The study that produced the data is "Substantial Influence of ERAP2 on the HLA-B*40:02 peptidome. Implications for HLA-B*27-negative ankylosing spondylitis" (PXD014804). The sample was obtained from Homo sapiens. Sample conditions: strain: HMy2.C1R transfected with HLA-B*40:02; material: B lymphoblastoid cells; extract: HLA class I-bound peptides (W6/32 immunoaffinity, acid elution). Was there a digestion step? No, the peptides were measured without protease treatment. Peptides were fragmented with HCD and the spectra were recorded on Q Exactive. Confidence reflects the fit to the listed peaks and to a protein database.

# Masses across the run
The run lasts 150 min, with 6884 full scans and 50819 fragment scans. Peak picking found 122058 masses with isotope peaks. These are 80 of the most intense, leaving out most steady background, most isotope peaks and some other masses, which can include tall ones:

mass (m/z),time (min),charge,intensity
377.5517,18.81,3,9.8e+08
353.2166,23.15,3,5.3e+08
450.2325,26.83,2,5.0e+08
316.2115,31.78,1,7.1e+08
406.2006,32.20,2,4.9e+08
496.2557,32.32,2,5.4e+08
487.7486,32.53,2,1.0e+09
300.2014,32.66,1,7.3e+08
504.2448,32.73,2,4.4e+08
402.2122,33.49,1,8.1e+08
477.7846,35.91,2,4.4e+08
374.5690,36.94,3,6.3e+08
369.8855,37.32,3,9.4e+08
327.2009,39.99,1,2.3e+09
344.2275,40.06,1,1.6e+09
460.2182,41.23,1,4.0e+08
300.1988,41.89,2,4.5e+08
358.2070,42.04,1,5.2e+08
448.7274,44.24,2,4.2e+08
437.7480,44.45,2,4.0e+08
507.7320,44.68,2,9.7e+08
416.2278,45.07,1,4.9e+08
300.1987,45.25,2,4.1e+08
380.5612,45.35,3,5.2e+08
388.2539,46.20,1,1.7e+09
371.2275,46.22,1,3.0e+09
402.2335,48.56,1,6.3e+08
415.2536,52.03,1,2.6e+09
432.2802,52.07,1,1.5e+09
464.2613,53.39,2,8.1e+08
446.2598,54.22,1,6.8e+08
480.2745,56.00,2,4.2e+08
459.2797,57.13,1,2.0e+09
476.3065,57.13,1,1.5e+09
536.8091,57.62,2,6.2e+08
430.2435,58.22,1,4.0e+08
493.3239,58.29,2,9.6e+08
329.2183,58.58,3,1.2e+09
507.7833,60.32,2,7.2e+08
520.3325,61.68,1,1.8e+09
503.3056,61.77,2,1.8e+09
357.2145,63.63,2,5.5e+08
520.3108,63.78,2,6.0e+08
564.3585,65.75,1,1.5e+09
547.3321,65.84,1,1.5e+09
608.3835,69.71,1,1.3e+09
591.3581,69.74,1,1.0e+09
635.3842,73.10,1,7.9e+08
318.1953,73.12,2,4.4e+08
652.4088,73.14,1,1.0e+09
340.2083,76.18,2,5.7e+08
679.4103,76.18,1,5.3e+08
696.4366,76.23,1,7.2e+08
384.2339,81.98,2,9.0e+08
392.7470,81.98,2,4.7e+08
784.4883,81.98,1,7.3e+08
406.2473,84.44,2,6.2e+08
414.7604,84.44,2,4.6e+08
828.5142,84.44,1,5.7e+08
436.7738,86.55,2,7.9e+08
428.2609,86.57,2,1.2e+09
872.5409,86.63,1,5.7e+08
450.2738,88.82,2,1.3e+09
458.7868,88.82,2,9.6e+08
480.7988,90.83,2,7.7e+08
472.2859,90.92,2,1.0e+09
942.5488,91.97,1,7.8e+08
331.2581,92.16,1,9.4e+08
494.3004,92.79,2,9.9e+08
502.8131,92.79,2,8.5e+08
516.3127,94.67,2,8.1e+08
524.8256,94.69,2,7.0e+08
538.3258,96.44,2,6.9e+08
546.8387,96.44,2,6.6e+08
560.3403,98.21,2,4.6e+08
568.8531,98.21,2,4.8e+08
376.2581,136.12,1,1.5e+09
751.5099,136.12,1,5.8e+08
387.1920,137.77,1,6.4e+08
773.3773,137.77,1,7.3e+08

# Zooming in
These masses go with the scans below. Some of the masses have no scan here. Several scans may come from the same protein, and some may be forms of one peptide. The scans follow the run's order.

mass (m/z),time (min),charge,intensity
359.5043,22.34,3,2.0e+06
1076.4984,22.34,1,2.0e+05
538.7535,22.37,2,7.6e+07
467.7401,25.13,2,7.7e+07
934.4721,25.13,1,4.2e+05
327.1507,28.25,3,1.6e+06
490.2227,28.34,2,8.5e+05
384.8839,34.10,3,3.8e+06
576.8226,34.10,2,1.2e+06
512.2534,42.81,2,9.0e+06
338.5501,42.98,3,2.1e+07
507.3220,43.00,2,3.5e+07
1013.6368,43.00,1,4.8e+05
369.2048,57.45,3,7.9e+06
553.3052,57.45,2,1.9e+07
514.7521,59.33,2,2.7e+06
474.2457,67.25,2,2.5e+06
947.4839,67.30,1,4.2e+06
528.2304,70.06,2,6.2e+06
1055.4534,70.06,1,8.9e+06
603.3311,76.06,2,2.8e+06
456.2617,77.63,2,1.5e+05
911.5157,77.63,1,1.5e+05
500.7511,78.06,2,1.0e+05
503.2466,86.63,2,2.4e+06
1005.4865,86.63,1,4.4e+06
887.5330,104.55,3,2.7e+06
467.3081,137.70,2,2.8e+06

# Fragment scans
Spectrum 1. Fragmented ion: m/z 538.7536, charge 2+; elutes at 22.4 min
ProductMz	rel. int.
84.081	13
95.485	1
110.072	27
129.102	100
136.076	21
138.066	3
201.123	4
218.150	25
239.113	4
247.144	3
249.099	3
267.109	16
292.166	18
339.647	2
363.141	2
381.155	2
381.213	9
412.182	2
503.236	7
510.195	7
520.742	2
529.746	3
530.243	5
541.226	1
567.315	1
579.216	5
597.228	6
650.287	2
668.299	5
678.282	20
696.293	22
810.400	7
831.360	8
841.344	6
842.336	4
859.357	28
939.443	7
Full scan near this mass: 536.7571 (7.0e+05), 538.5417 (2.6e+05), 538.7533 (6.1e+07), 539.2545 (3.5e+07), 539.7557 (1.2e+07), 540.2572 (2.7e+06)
What each peak is:
  218.150 y2
  381.213 y3
  567.315 y5
  810.400 y7
  939.443 y8
  267.109 b2
  381.155 b3
  510.195 b4
  597.228 b5
  696.293 b6
  859.357 b7
  201.123 y2-NH3
  249.099 b2-H2O
  363.141 b3-H2O
  579.216 b5-H2O
  678.282 b6-H2O
  339.647 b6-H2O++
  841.344 b7-H2O
  842.336 b7-NH3
  239.113 a2
  668.299 a6
  831.360 a7
  529.746 prec-H2O++
  530.243 prec-NH3++
  292.166 int(YK)
  84.081 Imm-K-NH3
  110.072 Imm-H
  136.076 Imm-Y
Putative peptide: HENESVYKA (prob. 0.99)

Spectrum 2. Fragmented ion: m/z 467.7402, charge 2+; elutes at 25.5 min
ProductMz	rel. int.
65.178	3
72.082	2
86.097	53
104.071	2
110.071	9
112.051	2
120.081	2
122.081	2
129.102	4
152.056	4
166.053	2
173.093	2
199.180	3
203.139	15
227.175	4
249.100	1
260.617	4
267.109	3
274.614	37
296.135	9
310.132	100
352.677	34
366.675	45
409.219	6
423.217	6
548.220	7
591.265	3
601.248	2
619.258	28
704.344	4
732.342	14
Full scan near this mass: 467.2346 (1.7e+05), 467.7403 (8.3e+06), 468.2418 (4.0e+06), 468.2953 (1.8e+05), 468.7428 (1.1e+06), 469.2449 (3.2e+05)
What each peak is:
  203.139 y2
  267.109 b2
  548.220 b5
  274.614 b5++
  619.258 b6
  310.132 b6++
  732.342 b7
  366.675 b7++
  423.217 b8++
  249.100 b2-H2O
  601.248 b6-H2O
  591.265 a6
  704.344 a7
  199.180 int(II-CO)
  227.175 int(II)
  86.097 Imm-L/I
  110.071 Imm-H
Putative peptide: HESGHAIIA (prob. 0.99)

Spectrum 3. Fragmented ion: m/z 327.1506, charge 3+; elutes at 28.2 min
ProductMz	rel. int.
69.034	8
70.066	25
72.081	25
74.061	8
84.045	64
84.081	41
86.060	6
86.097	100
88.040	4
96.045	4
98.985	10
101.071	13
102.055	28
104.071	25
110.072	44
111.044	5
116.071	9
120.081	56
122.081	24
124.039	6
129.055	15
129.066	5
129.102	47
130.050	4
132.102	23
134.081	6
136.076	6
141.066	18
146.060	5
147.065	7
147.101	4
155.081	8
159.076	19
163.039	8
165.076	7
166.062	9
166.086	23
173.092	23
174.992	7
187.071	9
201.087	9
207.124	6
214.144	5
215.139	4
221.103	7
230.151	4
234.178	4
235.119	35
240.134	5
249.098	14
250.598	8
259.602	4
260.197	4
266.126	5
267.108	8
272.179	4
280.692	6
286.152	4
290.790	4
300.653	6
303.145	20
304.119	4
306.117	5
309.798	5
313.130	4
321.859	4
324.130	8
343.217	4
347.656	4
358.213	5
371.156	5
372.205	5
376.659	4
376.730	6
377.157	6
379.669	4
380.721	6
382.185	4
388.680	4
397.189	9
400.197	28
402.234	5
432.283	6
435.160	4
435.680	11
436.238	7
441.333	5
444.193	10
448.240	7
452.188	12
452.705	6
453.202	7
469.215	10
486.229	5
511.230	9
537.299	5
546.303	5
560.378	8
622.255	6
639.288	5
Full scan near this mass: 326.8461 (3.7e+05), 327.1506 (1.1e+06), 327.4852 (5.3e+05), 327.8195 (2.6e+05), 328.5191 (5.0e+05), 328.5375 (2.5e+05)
What each peak is:
  166.086 y1
  303.145 y2
  400.197 y3
  397.189 y6++
  187.071 b2
  324.130 b3
  452.188 b4
  382.185 y3-H2O
  511.230 y4-NH3
  639.288 y5-NH3
  388.680 y6-NH3++
  452.705 y7-H2O++
  453.202 y7-NH3++
  306.117 b3-H2O
  435.160 b4-NH3
  159.076 a2
  70.066 Imm-P
  84.045 Imm-E-H2O
  101.071 Imm-Q
  102.055 Imm-E
  110.072 Imm-H
  120.081 Imm-F
Putative peptide: GEHQQPHF (prob. 0.99)

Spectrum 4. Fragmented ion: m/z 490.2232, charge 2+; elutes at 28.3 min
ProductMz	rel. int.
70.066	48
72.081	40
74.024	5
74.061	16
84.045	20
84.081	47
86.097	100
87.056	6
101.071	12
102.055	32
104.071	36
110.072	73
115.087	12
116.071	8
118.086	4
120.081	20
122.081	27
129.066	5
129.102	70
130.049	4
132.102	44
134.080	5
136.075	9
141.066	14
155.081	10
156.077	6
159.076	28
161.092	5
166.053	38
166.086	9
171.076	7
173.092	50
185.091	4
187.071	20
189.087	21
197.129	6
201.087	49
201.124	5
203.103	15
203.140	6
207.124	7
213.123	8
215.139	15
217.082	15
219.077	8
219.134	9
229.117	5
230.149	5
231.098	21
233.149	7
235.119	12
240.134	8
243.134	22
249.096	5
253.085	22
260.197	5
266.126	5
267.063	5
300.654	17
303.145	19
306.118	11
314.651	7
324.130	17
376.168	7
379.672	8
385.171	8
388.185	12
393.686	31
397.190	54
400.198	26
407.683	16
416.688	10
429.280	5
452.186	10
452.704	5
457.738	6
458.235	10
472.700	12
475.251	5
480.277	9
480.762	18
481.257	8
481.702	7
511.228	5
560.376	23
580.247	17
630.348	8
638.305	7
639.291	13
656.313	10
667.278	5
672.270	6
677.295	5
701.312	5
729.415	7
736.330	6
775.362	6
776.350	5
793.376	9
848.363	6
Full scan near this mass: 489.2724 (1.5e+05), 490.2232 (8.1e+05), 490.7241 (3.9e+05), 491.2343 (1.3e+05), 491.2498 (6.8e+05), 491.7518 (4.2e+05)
The same neutral mass as scan 3, in a different charge state and at about the same time. The peaks in common include that scan's b2, b3, b4, y1, y2, y3 and y6++.
What each peak is:
  166.086 y1
  303.145 y2
  400.198 y3
  656.313 y5
  793.376 y6
  397.190 y6++
  187.071 b2
  324.130 b3
  452.186 b4
  580.247 b5
  677.295 b6
  407.683 b7++
  511.228 y4-NH3
  639.291 y5-NH3
  776.350 y6-NH3
  452.704 y7-H2O++
  306.118 b3-H2O
  159.076 a2
  70.066 Imm-P
  84.045 Imm-E-H2O
  101.071 Imm-Q
  102.055 Imm-E
  110.072 Imm-H
  120.081 Imm-F
Putative peptide: GEHQQPHF (prob. 0.99)

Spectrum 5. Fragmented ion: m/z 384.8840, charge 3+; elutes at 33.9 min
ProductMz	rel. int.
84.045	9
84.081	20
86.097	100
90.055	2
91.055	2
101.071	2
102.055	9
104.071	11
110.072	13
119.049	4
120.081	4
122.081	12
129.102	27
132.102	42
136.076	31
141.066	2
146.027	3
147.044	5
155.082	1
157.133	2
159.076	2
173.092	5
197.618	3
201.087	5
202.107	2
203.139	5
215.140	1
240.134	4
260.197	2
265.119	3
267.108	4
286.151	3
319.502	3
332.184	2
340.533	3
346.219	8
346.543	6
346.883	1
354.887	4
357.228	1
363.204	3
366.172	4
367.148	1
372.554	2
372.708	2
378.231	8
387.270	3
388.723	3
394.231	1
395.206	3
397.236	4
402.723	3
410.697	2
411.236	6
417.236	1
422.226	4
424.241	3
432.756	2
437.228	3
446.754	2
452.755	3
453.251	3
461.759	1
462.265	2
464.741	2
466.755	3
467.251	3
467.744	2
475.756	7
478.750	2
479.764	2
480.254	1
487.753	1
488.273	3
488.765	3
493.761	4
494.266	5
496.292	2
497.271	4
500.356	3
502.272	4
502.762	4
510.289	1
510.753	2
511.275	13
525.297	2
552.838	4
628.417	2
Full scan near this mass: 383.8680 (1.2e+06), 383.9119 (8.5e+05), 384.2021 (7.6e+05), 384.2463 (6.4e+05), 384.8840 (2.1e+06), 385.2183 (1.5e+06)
What each peak is:
  132.102 y1
  203.139 y2
  332.184 y3
  395.206 b3
  411.236 b7++
  475.756 b8++
  511.275 b9++
  240.134 b2-H2O
  402.723 b7-NH3++
  466.755 b8-H2O++
  502.272 b9-H2O++
  502.762 b9-NH3++
  173.092 int(AE-CO)
  201.087 int(AE)
  267.108 int(EH)
  84.045 Imm-E-H2O
  84.081 Imm-K-NH3
  86.097 Imm-L/I
  102.055 Imm-E
  110.072 Imm-H
Putative peptide: KEHKNLAEAL (prob. 0.90)

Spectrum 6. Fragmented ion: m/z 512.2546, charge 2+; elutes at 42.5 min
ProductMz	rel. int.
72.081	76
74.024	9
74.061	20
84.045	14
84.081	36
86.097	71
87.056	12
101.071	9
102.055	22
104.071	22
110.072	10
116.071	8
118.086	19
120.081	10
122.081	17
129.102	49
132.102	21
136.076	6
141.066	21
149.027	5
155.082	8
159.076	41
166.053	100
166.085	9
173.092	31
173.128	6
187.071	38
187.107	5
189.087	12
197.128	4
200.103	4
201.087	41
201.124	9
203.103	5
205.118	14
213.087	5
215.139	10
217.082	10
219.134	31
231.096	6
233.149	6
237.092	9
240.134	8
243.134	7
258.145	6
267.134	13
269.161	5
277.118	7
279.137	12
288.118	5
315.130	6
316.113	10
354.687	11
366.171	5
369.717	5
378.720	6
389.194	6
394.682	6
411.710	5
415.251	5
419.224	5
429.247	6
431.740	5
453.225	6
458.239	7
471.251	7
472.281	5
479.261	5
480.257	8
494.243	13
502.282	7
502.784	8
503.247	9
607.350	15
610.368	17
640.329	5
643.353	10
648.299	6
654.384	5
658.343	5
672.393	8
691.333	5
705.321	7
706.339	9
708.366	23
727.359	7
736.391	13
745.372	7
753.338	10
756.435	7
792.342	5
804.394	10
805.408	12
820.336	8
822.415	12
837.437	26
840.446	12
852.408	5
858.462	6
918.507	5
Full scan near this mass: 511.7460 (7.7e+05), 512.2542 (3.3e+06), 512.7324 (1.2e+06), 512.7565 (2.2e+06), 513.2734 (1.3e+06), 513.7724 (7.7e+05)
What each peak is:
  166.053 y1
  279.137 y2
  366.171 y3
  479.261 y4
  607.350 y5
  736.391 y6
  837.437 y7
  419.224 y7++
  187.071 b2
  288.118 b3
  658.343 b6
  745.372 b7
  858.462 b8
  215.139 y2-CH4SO
  672.393 y6-CH4SO
  640.329 b6-H2O
  727.359 b7-H2O
  840.446 b8-H2O
  159.076 a2
  480.257 prec-CH4SO++
  503.247 prec-H2O++
  74.061 Imm-T
  84.045 Imm-E-H2O
  84.081 Imm-K-NH3
  86.097 Imm-L/I
  102.055 Imm-E
Putative peptide: GETEKLSIM(+15.99) (prob. 0.99)

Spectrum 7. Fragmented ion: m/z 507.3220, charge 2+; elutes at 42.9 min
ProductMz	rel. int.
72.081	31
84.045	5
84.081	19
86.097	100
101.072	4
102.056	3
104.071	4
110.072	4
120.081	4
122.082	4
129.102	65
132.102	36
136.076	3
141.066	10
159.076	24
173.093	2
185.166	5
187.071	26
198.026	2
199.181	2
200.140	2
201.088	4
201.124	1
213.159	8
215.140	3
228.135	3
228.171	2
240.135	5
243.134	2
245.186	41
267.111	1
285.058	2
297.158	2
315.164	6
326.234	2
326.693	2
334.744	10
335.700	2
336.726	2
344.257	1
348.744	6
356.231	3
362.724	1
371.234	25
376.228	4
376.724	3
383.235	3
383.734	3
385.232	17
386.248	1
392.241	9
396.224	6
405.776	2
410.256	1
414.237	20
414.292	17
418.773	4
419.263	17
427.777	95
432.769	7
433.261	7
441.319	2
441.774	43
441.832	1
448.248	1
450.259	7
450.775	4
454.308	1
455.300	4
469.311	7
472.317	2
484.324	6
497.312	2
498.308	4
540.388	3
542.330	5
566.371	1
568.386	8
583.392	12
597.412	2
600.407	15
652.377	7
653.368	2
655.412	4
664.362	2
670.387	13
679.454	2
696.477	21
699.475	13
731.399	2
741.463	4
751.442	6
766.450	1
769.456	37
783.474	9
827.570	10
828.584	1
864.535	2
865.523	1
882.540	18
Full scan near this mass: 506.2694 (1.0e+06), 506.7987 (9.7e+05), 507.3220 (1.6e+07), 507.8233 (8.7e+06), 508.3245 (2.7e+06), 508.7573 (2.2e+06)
What each peak is:
  132.102 y1
  245.186 y2
  344.257 y3
  472.317 y4
  600.407 y5
  699.475 y6
  827.570 y7
  414.292 y7++
  187.071 b2
  315.164 b3
  414.237 b4
  542.330 b5
  670.387 b6
  335.700 b6++
  769.456 b7
  385.232 b7++
  882.540 b8
  441.774 b8++
  405.776 y7-NH3++
  297.158 b3-H2O
  396.224 b4-H2O
  652.377 b6-H2O
  653.368 b6-NH3
  326.693 b6-H2O++
  751.442 b7-H2O
  376.228 b7-H2O++
  864.535 b8-H2O
  865.523 b8-NH3
  432.769 b8-H2O++
  433.261 b8-NH3++
  159.076 a2
  741.463 a7
  185.166 int(VL-CO)
  200.140 int(QV-CO)
  213.159 int(VL)
  228.135 int(QV)
  228.171 int(KV)
  356.231 int(VKQ)
  455.300 int(VKQV)
  469.311 int(KQVL)
  484.324 int(KVKQ)
  72.081 Imm-V
  84.045 Imm-E-H2O
  84.081 Imm-K-NH3
  86.097 Imm-L/I
  101.072 Imm-Q
  102.056 Imm-E
Putative peptide: GEKVKQVLL (prob. 0.99)

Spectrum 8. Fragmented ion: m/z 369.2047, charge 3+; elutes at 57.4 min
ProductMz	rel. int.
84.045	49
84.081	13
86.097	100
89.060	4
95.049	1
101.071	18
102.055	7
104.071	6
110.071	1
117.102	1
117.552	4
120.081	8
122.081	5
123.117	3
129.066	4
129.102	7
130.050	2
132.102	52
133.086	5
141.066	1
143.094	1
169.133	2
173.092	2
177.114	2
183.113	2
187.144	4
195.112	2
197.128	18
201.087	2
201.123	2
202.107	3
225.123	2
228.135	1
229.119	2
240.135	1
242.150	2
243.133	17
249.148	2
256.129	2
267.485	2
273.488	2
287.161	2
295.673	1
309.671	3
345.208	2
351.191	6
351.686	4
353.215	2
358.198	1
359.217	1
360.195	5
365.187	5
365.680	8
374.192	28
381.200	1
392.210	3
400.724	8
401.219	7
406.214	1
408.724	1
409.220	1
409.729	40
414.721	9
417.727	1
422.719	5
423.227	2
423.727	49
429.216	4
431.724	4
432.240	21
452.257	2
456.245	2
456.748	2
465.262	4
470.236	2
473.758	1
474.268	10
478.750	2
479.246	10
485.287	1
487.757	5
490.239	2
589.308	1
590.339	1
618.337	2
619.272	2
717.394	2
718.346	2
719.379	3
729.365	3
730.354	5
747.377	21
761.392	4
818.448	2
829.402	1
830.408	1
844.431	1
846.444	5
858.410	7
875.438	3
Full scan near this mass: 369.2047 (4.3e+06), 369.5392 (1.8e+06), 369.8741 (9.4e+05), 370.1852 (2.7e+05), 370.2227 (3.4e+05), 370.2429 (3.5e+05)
What each peak is:
  132.102 y1
  618.337 b5
  309.671 b5++
  747.377 b6
  374.192 b6++
  846.444 b7
  423.727 b7++
  487.757 b8++
  242.150 y2-H2O
  243.133 y2-NH3
  240.135 b2-H2O
  729.365 b6-H2O
  730.354 b6-NH3
  365.187 b6-H2O++
  365.680 b6-NH3++
  414.721 b7-H2O++
  478.750 b8-H2O++
  479.246 b8-NH3++
  590.339 a5
  719.379 a6
  818.448 a7
  201.123 int(EV-CO)
  228.135 int(VQ)
  229.119 int(EV)
  490.239 int(ERGF)
  84.045 Imm-E-H2O
  84.081 Imm-K-NH3
  86.097 Imm-L/I
  101.071 Imm-Q
  102.055 Imm-E
  120.081 Imm-F
Putative peptide: KERGFEVQL (prob. 0.95)

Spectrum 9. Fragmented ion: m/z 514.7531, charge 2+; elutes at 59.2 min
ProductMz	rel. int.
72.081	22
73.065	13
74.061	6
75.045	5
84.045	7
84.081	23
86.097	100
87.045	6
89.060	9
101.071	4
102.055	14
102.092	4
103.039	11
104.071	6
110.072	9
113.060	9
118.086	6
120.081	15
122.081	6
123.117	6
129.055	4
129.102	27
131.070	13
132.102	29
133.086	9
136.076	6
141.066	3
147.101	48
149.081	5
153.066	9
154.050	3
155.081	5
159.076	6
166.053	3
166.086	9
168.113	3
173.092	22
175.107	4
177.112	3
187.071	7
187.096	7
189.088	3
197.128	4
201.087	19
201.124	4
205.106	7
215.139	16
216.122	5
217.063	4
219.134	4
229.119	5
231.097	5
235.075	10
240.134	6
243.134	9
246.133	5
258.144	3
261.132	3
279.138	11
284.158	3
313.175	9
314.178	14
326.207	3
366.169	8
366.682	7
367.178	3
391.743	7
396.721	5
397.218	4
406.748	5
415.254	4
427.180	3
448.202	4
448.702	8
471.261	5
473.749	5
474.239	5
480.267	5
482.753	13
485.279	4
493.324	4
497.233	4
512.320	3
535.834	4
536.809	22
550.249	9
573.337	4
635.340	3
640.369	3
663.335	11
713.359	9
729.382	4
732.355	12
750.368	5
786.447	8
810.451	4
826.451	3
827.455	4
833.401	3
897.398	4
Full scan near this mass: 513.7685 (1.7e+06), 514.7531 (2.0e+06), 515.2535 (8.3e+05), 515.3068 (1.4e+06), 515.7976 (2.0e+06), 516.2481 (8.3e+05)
What each peak is:
  132.102 y1
  279.138 y2
  366.169 y3
  258.144 b2
  550.249 b4
  663.335 b5
  750.368 b6
  897.398 b7
  215.139 y2-CH4SO
  415.254 y4-CH4SO
  240.134 b2-H2O
  732.355 b6-H2O
  366.682 b6-H2O++
  367.178 b6-NH3++
  833.401 b7-CH4SO
  635.340 a5
  482.753 prec-CH4SO++
  84.045 Imm-E-H2O
  84.081 Imm-K-NH3
  86.097 Imm-L/I
  102.055 Imm-E
  136.076 Imm-Y
Putative peptide: KEYEISM(+15.99)L (prob. 0.99)

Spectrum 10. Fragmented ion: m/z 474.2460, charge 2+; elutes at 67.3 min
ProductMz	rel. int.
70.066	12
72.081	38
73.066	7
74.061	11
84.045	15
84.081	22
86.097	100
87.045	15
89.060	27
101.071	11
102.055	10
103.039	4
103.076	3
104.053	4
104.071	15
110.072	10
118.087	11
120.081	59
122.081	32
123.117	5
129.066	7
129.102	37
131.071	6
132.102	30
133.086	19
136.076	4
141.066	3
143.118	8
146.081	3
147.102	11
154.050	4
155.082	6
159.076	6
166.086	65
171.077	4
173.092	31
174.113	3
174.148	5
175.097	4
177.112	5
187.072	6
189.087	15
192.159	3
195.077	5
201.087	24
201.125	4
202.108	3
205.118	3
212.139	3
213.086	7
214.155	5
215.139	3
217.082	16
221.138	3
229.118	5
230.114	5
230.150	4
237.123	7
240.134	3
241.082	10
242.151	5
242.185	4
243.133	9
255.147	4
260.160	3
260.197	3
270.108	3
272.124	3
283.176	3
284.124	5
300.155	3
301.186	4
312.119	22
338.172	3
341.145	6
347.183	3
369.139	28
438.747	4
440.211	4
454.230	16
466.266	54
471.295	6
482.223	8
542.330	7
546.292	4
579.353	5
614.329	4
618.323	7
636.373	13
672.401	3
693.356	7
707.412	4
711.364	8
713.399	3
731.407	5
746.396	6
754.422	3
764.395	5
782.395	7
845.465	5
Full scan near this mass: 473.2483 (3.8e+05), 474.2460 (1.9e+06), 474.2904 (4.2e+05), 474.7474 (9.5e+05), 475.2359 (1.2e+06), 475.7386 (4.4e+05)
What each peak is:
  166.086 y1
  237.123 y2
  338.172 y3
  466.266 y4
  579.353 y5
  636.373 y6
  707.412 y7
  241.082 b2
  312.119 b3
  369.139 b4
  482.223 b5
  711.364 b7
  782.395 b8
  693.356 b7-H2O
  347.183 b7-H2O++
  764.395 b8-H2O
  84.045 a1
  213.086 a2
  284.124 a3
  341.145 a4
  454.230 a5
  242.151 int(AGI)
  283.176 int(KTA-H2O)
  301.186 int(KTA)
  74.061 Imm-T
  84.081 Imm-K-NH3
  86.097 Imm-L/I
  101.071 Imm-Q
  102.055 Imm-E
  120.081 Imm-F
Putative peptide: (-17.03)-QEAGIKTAF (prob. 0.99)

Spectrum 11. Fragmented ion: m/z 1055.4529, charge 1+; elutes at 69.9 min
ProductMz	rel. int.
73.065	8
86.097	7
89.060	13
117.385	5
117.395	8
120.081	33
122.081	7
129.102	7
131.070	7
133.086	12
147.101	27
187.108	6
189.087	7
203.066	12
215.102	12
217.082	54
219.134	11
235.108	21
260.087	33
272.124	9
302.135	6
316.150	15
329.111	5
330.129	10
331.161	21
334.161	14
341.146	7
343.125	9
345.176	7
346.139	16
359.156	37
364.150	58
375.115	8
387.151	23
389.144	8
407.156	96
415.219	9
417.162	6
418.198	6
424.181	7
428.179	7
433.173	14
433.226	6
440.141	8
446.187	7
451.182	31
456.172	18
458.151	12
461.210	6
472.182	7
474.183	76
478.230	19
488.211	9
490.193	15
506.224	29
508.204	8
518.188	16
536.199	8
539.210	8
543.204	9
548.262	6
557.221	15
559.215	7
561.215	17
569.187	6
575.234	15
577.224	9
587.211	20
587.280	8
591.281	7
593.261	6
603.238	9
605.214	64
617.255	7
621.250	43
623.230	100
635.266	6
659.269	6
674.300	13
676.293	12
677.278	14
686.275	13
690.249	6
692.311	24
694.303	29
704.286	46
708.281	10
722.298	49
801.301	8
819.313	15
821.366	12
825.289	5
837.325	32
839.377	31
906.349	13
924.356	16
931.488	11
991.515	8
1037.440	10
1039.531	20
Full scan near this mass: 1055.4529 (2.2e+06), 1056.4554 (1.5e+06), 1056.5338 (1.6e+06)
What each peak is:
  219.134 y2
  334.161 y3
  433.226 y4
  692.311 y7
  839.377 y8
  217.082 b2
  364.150 b3
  451.182 b4
  508.204 b5
  623.230 b6
  722.298 b7
  837.325 b8
  924.356 b9
  316.150 y3-H2O
  415.219 y4-H2O
  674.300 y7-H2O
  821.366 y8-H2O
  490.193 b5-H2O
  605.214 b6-H2O
  704.286 b7-H2O
  819.313 b8-H2O
  906.349 b9-H2O
  189.087 a2
  694.303 a7
  1037.440 prec-H2O
  260.087 int(SGD)
  272.124 int(GDV)
  302.135 int(VDS)
  330.129 int(DVD)
  359.156 int(SGDV)
  387.151 int(GDVD)
  407.156 int(FSGD)
  417.162 int(DVDS)
  86.097 Imm-L/I
  120.081 Imm-F
Putative peptide: SEFSGDVDSL (prob. 0.99)

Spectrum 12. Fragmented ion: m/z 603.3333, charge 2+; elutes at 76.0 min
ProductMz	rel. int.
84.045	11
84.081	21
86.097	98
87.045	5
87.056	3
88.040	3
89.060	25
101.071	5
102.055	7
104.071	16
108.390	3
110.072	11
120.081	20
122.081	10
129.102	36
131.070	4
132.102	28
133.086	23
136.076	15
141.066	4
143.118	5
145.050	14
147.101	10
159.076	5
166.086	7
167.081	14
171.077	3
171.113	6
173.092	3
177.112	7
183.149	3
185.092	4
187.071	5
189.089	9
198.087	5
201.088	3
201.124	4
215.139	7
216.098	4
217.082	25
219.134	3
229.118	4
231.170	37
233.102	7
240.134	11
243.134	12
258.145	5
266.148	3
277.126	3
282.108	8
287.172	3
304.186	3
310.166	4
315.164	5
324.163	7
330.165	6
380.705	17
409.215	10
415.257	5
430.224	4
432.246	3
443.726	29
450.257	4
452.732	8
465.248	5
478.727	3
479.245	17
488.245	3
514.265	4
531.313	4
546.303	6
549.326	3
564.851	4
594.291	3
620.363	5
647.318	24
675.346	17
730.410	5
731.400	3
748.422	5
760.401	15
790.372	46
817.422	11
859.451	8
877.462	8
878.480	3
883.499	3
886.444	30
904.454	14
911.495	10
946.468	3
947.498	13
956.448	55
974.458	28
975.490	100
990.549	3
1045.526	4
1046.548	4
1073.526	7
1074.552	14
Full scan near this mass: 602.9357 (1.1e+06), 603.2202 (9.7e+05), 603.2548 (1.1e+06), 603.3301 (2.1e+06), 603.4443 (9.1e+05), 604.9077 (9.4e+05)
What each peak is:
  132.102 y1
  231.170 y2
  647.318 b5
  324.163 b5++
  760.401 b6
  380.705 b6++
  817.422 b7
  409.215 b7++
  904.454 b8
  452.732 b8++
  975.490 b9
  488.245 b9++
  1074.552 b10
  886.444 b8-H2O
  443.726 b8-H2O++
  911.495 b9-CH4SO
  479.245 b9-H2O++
  947.498 a9
  198.087 int(GSA-H2O)
  216.098 int(GSA)
  240.134 int(LGS-H2O)
  258.145 int(LGS)
  315.164 int(GSAV)
  84.045 Imm-E-H2O
  86.097 Imm-L/I
  102.055 Imm-E
Putative peptide: REM(+15.99)TILGSAVL (prob. 0.85)

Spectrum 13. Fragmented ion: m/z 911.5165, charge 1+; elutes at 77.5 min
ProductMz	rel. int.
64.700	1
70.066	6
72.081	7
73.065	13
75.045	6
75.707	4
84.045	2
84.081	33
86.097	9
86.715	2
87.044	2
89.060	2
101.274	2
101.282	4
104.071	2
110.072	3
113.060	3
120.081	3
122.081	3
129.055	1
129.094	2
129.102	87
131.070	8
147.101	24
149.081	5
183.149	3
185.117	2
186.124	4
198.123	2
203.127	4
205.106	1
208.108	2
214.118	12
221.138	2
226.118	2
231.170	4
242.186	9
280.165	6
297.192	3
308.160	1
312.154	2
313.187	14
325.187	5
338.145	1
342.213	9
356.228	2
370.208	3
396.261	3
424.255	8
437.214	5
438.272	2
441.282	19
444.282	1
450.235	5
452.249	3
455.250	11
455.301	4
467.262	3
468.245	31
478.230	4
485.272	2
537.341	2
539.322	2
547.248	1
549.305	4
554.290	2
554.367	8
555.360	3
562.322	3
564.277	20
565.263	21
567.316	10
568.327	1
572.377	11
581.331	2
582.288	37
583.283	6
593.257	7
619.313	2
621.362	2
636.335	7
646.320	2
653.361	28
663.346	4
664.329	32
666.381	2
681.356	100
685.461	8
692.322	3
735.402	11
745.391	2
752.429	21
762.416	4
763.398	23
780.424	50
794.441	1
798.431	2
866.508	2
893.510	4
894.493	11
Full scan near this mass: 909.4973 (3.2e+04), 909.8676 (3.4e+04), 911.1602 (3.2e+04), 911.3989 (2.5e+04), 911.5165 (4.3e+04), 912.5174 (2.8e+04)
What each peak is:
  231.170 y2
  444.282 y4
  572.377 y5
  685.461 y6
  468.245 b4
  582.288 b5
  681.356 b6
  780.424 b7
  450.235 b4-H2O
  564.277 b5-H2O
  565.263 b5-NH3
  663.346 b6-H2O
  664.329 b6-NH3
  762.416 b7-H2O
  763.398 b7-NH3
  84.045 a1
  312.154 a3
  554.290 a5
  653.361 a6
  752.429 a7
  893.510 prec-H2O
  894.493 prec-NH3
  186.124 int(NV-CO)
  214.118 int(NV)
  242.186 int(IK)
  313.187 int(NVV)
  342.213 int(KNV)
  356.228 int(IKN)
  441.282 int(KNVV)
  455.301 int(IKNV)
  72.081 Imm-V
  84.081 Imm-K-NH3
  86.097 Imm-L/I
Putative peptide: (-17.03)-QDIKNVVL (prob. 0.99)

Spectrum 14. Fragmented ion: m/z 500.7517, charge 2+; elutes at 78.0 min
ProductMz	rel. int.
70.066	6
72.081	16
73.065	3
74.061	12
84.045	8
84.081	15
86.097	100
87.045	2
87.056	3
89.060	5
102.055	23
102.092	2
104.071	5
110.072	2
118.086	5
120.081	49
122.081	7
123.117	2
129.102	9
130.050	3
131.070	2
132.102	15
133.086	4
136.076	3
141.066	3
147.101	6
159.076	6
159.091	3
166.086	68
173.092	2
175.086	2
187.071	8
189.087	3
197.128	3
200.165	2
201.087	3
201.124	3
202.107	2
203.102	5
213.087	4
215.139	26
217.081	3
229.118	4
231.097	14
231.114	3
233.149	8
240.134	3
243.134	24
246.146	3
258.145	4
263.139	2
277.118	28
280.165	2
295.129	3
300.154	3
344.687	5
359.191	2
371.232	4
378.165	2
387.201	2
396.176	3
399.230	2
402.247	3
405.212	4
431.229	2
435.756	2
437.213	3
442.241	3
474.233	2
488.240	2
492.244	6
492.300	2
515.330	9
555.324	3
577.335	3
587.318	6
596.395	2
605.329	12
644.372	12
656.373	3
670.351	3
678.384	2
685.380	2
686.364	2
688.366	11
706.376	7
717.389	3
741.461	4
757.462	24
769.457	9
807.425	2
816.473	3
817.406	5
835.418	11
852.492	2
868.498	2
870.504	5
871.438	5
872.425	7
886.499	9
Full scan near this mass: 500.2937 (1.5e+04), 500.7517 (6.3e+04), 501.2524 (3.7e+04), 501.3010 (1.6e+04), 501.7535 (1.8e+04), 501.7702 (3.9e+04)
What each peak is:
  166.086 y1
  295.129 y2
  396.176 y3
  258.145 b2
  405.212 b3
  492.244 b4
  605.329 b5
  706.376 b6
  835.418 b7
  277.118 y2-H2O
  378.165 y3-H2O
  240.134 b2-H2O
  387.201 b3-H2O
  474.233 b4-H2O
  587.318 b5-H2O
  688.366 b6-H2O
  344.687 b6-H2O++
  817.406 b7-H2O
  577.335 a5
  678.384 a6
  807.425 a7
  197.128 int(IT-H2O)
  201.124 int(SI)
  203.102 int(TE-CO)
  213.087 int(TE-H2O)
  215.139 int(IT)
  231.097 int(TE)
  74.061 Imm-T
  84.045 Imm-E-H2O
  84.081 Imm-K-NH3
  86.097 Imm-L/I
  102.055 Imm-E
  120.081 Imm-F
Putative peptide: KEFSITEF (prob. 0.99)

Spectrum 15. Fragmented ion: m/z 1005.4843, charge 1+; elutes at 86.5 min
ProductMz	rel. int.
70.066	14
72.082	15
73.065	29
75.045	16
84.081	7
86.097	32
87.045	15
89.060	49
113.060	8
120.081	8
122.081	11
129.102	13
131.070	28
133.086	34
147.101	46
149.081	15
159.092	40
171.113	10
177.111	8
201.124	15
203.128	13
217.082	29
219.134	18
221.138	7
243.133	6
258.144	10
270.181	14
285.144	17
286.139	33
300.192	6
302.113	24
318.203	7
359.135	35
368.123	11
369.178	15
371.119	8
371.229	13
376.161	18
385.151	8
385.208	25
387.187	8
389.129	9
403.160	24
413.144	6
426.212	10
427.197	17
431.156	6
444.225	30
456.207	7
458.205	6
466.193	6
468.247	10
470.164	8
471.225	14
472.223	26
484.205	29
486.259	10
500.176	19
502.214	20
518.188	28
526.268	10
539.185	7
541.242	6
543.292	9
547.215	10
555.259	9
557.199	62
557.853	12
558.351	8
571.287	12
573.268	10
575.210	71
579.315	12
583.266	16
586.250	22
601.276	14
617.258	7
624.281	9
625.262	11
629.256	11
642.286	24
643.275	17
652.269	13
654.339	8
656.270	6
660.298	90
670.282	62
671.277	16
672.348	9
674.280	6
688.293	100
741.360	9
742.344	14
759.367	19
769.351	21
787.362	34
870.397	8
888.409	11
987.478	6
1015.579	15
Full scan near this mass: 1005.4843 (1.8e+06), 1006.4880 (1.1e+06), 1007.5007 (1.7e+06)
What each peak is:
  219.134 y2
  318.203 y3
  217.082 b2
  403.160 b3
  518.188 b4
  575.210 b5
  688.293 b6
  787.362 b7
  888.409 b8
  201.124 y2-H2O
  300.192 y3-H2O
  500.176 b4-H2O
  557.199 b5-H2O
  670.282 b6-H2O
  769.351 b7-H2O
  870.397 b8-H2O
  547.215 a5
  660.298 a6
  759.367 a7
  987.478 prec-H2O
  270.181 int(GIV)
  286.139 int(DGI)
  359.135 int(WDG)
  371.229 int(GIVT)
  385.208 int(DGIV)
  413.144 int(EWD-H2O)
  431.156 int(EWD)
  72.082 Imm-V
  86.097 Imm-L/I
  159.092 Imm-W
Putative peptide: SEWDGIVTV (prob. 0.99)

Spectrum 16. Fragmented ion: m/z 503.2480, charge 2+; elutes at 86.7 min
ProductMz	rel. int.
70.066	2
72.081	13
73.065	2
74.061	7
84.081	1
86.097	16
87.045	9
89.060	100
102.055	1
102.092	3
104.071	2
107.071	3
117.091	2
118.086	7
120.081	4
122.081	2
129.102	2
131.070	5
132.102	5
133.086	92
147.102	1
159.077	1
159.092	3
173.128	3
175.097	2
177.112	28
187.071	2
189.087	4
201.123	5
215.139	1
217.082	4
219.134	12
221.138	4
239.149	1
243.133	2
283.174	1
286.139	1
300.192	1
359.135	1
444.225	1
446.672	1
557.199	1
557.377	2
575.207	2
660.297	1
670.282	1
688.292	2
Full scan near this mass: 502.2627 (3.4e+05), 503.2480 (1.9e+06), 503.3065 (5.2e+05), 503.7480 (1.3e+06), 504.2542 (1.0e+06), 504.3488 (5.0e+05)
The same neutral mass as scan 15, in a different charge state and at about the same time. The peaks in common include that scan's b2, b5, b6 and y2.
What each peak is:
  118.086 y1
  219.134 y2
  217.082 b2
  575.207 b5
  688.292 b6
  201.123 y2-H2O
  300.192 y3-H2O
  557.199 b5-H2O
  670.282 b6-H2O
  189.087 a2
  660.297 a6
  72.081 Imm-V
  74.061 Imm-T
  86.097 Imm-L/I
  102.055 Imm-E
  159.092 Imm-W
Putative peptide: SEWDGIVTV (prob. 0.99)

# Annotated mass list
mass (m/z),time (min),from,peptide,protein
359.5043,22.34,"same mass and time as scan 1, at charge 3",HENESVYKA,KPNA2
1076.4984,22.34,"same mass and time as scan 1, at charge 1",HENESVYKA,KPNA2
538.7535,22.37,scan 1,HENESVYKA,KPNA2
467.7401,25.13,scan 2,HESGHAIIA,YME1L1
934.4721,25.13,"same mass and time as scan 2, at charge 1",HESGHAIIA,YME1L1
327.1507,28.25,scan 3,GEHQQPHF,NUP205
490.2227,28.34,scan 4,GEHQQPHF,NUP205
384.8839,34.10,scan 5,KEHKNLAEAL,YME1L1
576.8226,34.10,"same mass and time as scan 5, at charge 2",KEHKNLAEAL,YME1L1
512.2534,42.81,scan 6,GETEKLSIM(+15.99),KPNA2
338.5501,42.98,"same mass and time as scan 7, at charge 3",GEKVKQVLL,FLOT2
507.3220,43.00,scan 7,GEKVKQVLL,FLOT2
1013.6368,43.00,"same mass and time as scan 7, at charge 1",GEKVKQVLL,FLOT2
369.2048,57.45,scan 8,KERGFEVQL,SCLT1
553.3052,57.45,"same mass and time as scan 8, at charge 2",KERGFEVQL,SCLT1
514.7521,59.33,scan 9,KEYEISM(+15.99)L,NUP205
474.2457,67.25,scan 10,(-17.03)-QEAGIKTAF,PAICS
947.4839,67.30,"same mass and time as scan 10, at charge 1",(-17.03)-QEAGIKTAF,PAICS
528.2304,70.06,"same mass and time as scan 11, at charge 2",SEFSGDVDSL,CSDE1
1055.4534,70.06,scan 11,SEFSGDVDSL,CSDE1
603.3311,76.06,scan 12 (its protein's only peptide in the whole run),REM(+15.99)TILGSAVL,HSPA13 (rests on one peptide)
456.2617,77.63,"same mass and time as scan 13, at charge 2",(-17.03)-QDIKNVVL,FLOT2
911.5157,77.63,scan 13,(-17.03)-QDIKNVVL,FLOT2
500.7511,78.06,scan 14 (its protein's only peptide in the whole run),KEFSITEF,MAIP1 (rests on one peptide)
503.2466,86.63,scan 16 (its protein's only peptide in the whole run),SEWDGIVTV,SPHK2 (rests on one peptide)
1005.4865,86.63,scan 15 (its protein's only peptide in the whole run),SEWDGIVTV,SPHK2 (rests on one peptide)
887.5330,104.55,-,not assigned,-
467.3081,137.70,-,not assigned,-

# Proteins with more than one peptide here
- Scans 1 and 6: 2 peptides of Importin subunit alpha-1 (KPNA2, P52292). These scans cover residues 455-463 and 479-487 of its 529 residues.
- Scans 2 and 5: 2 peptides of ATP-dependent zinc metalloprotease YME1L1 (YME1L1, Q96TA2). These scans cover residues 599-607 and 741-750 of its 773 residues.
- Scans 3, 4 and 9: 2 peptides of Nuclear pore complex protein Nup205 (NUP205, Q92621). These scans cover residues 115-122 and 1103-1110 of its 2012 residues.
- Scans 7 and 13: 2 peptides of Flotillin-2 (FLOT2, Q14254). These scans cover residues 97-104 and 303-311 of its 428 residues.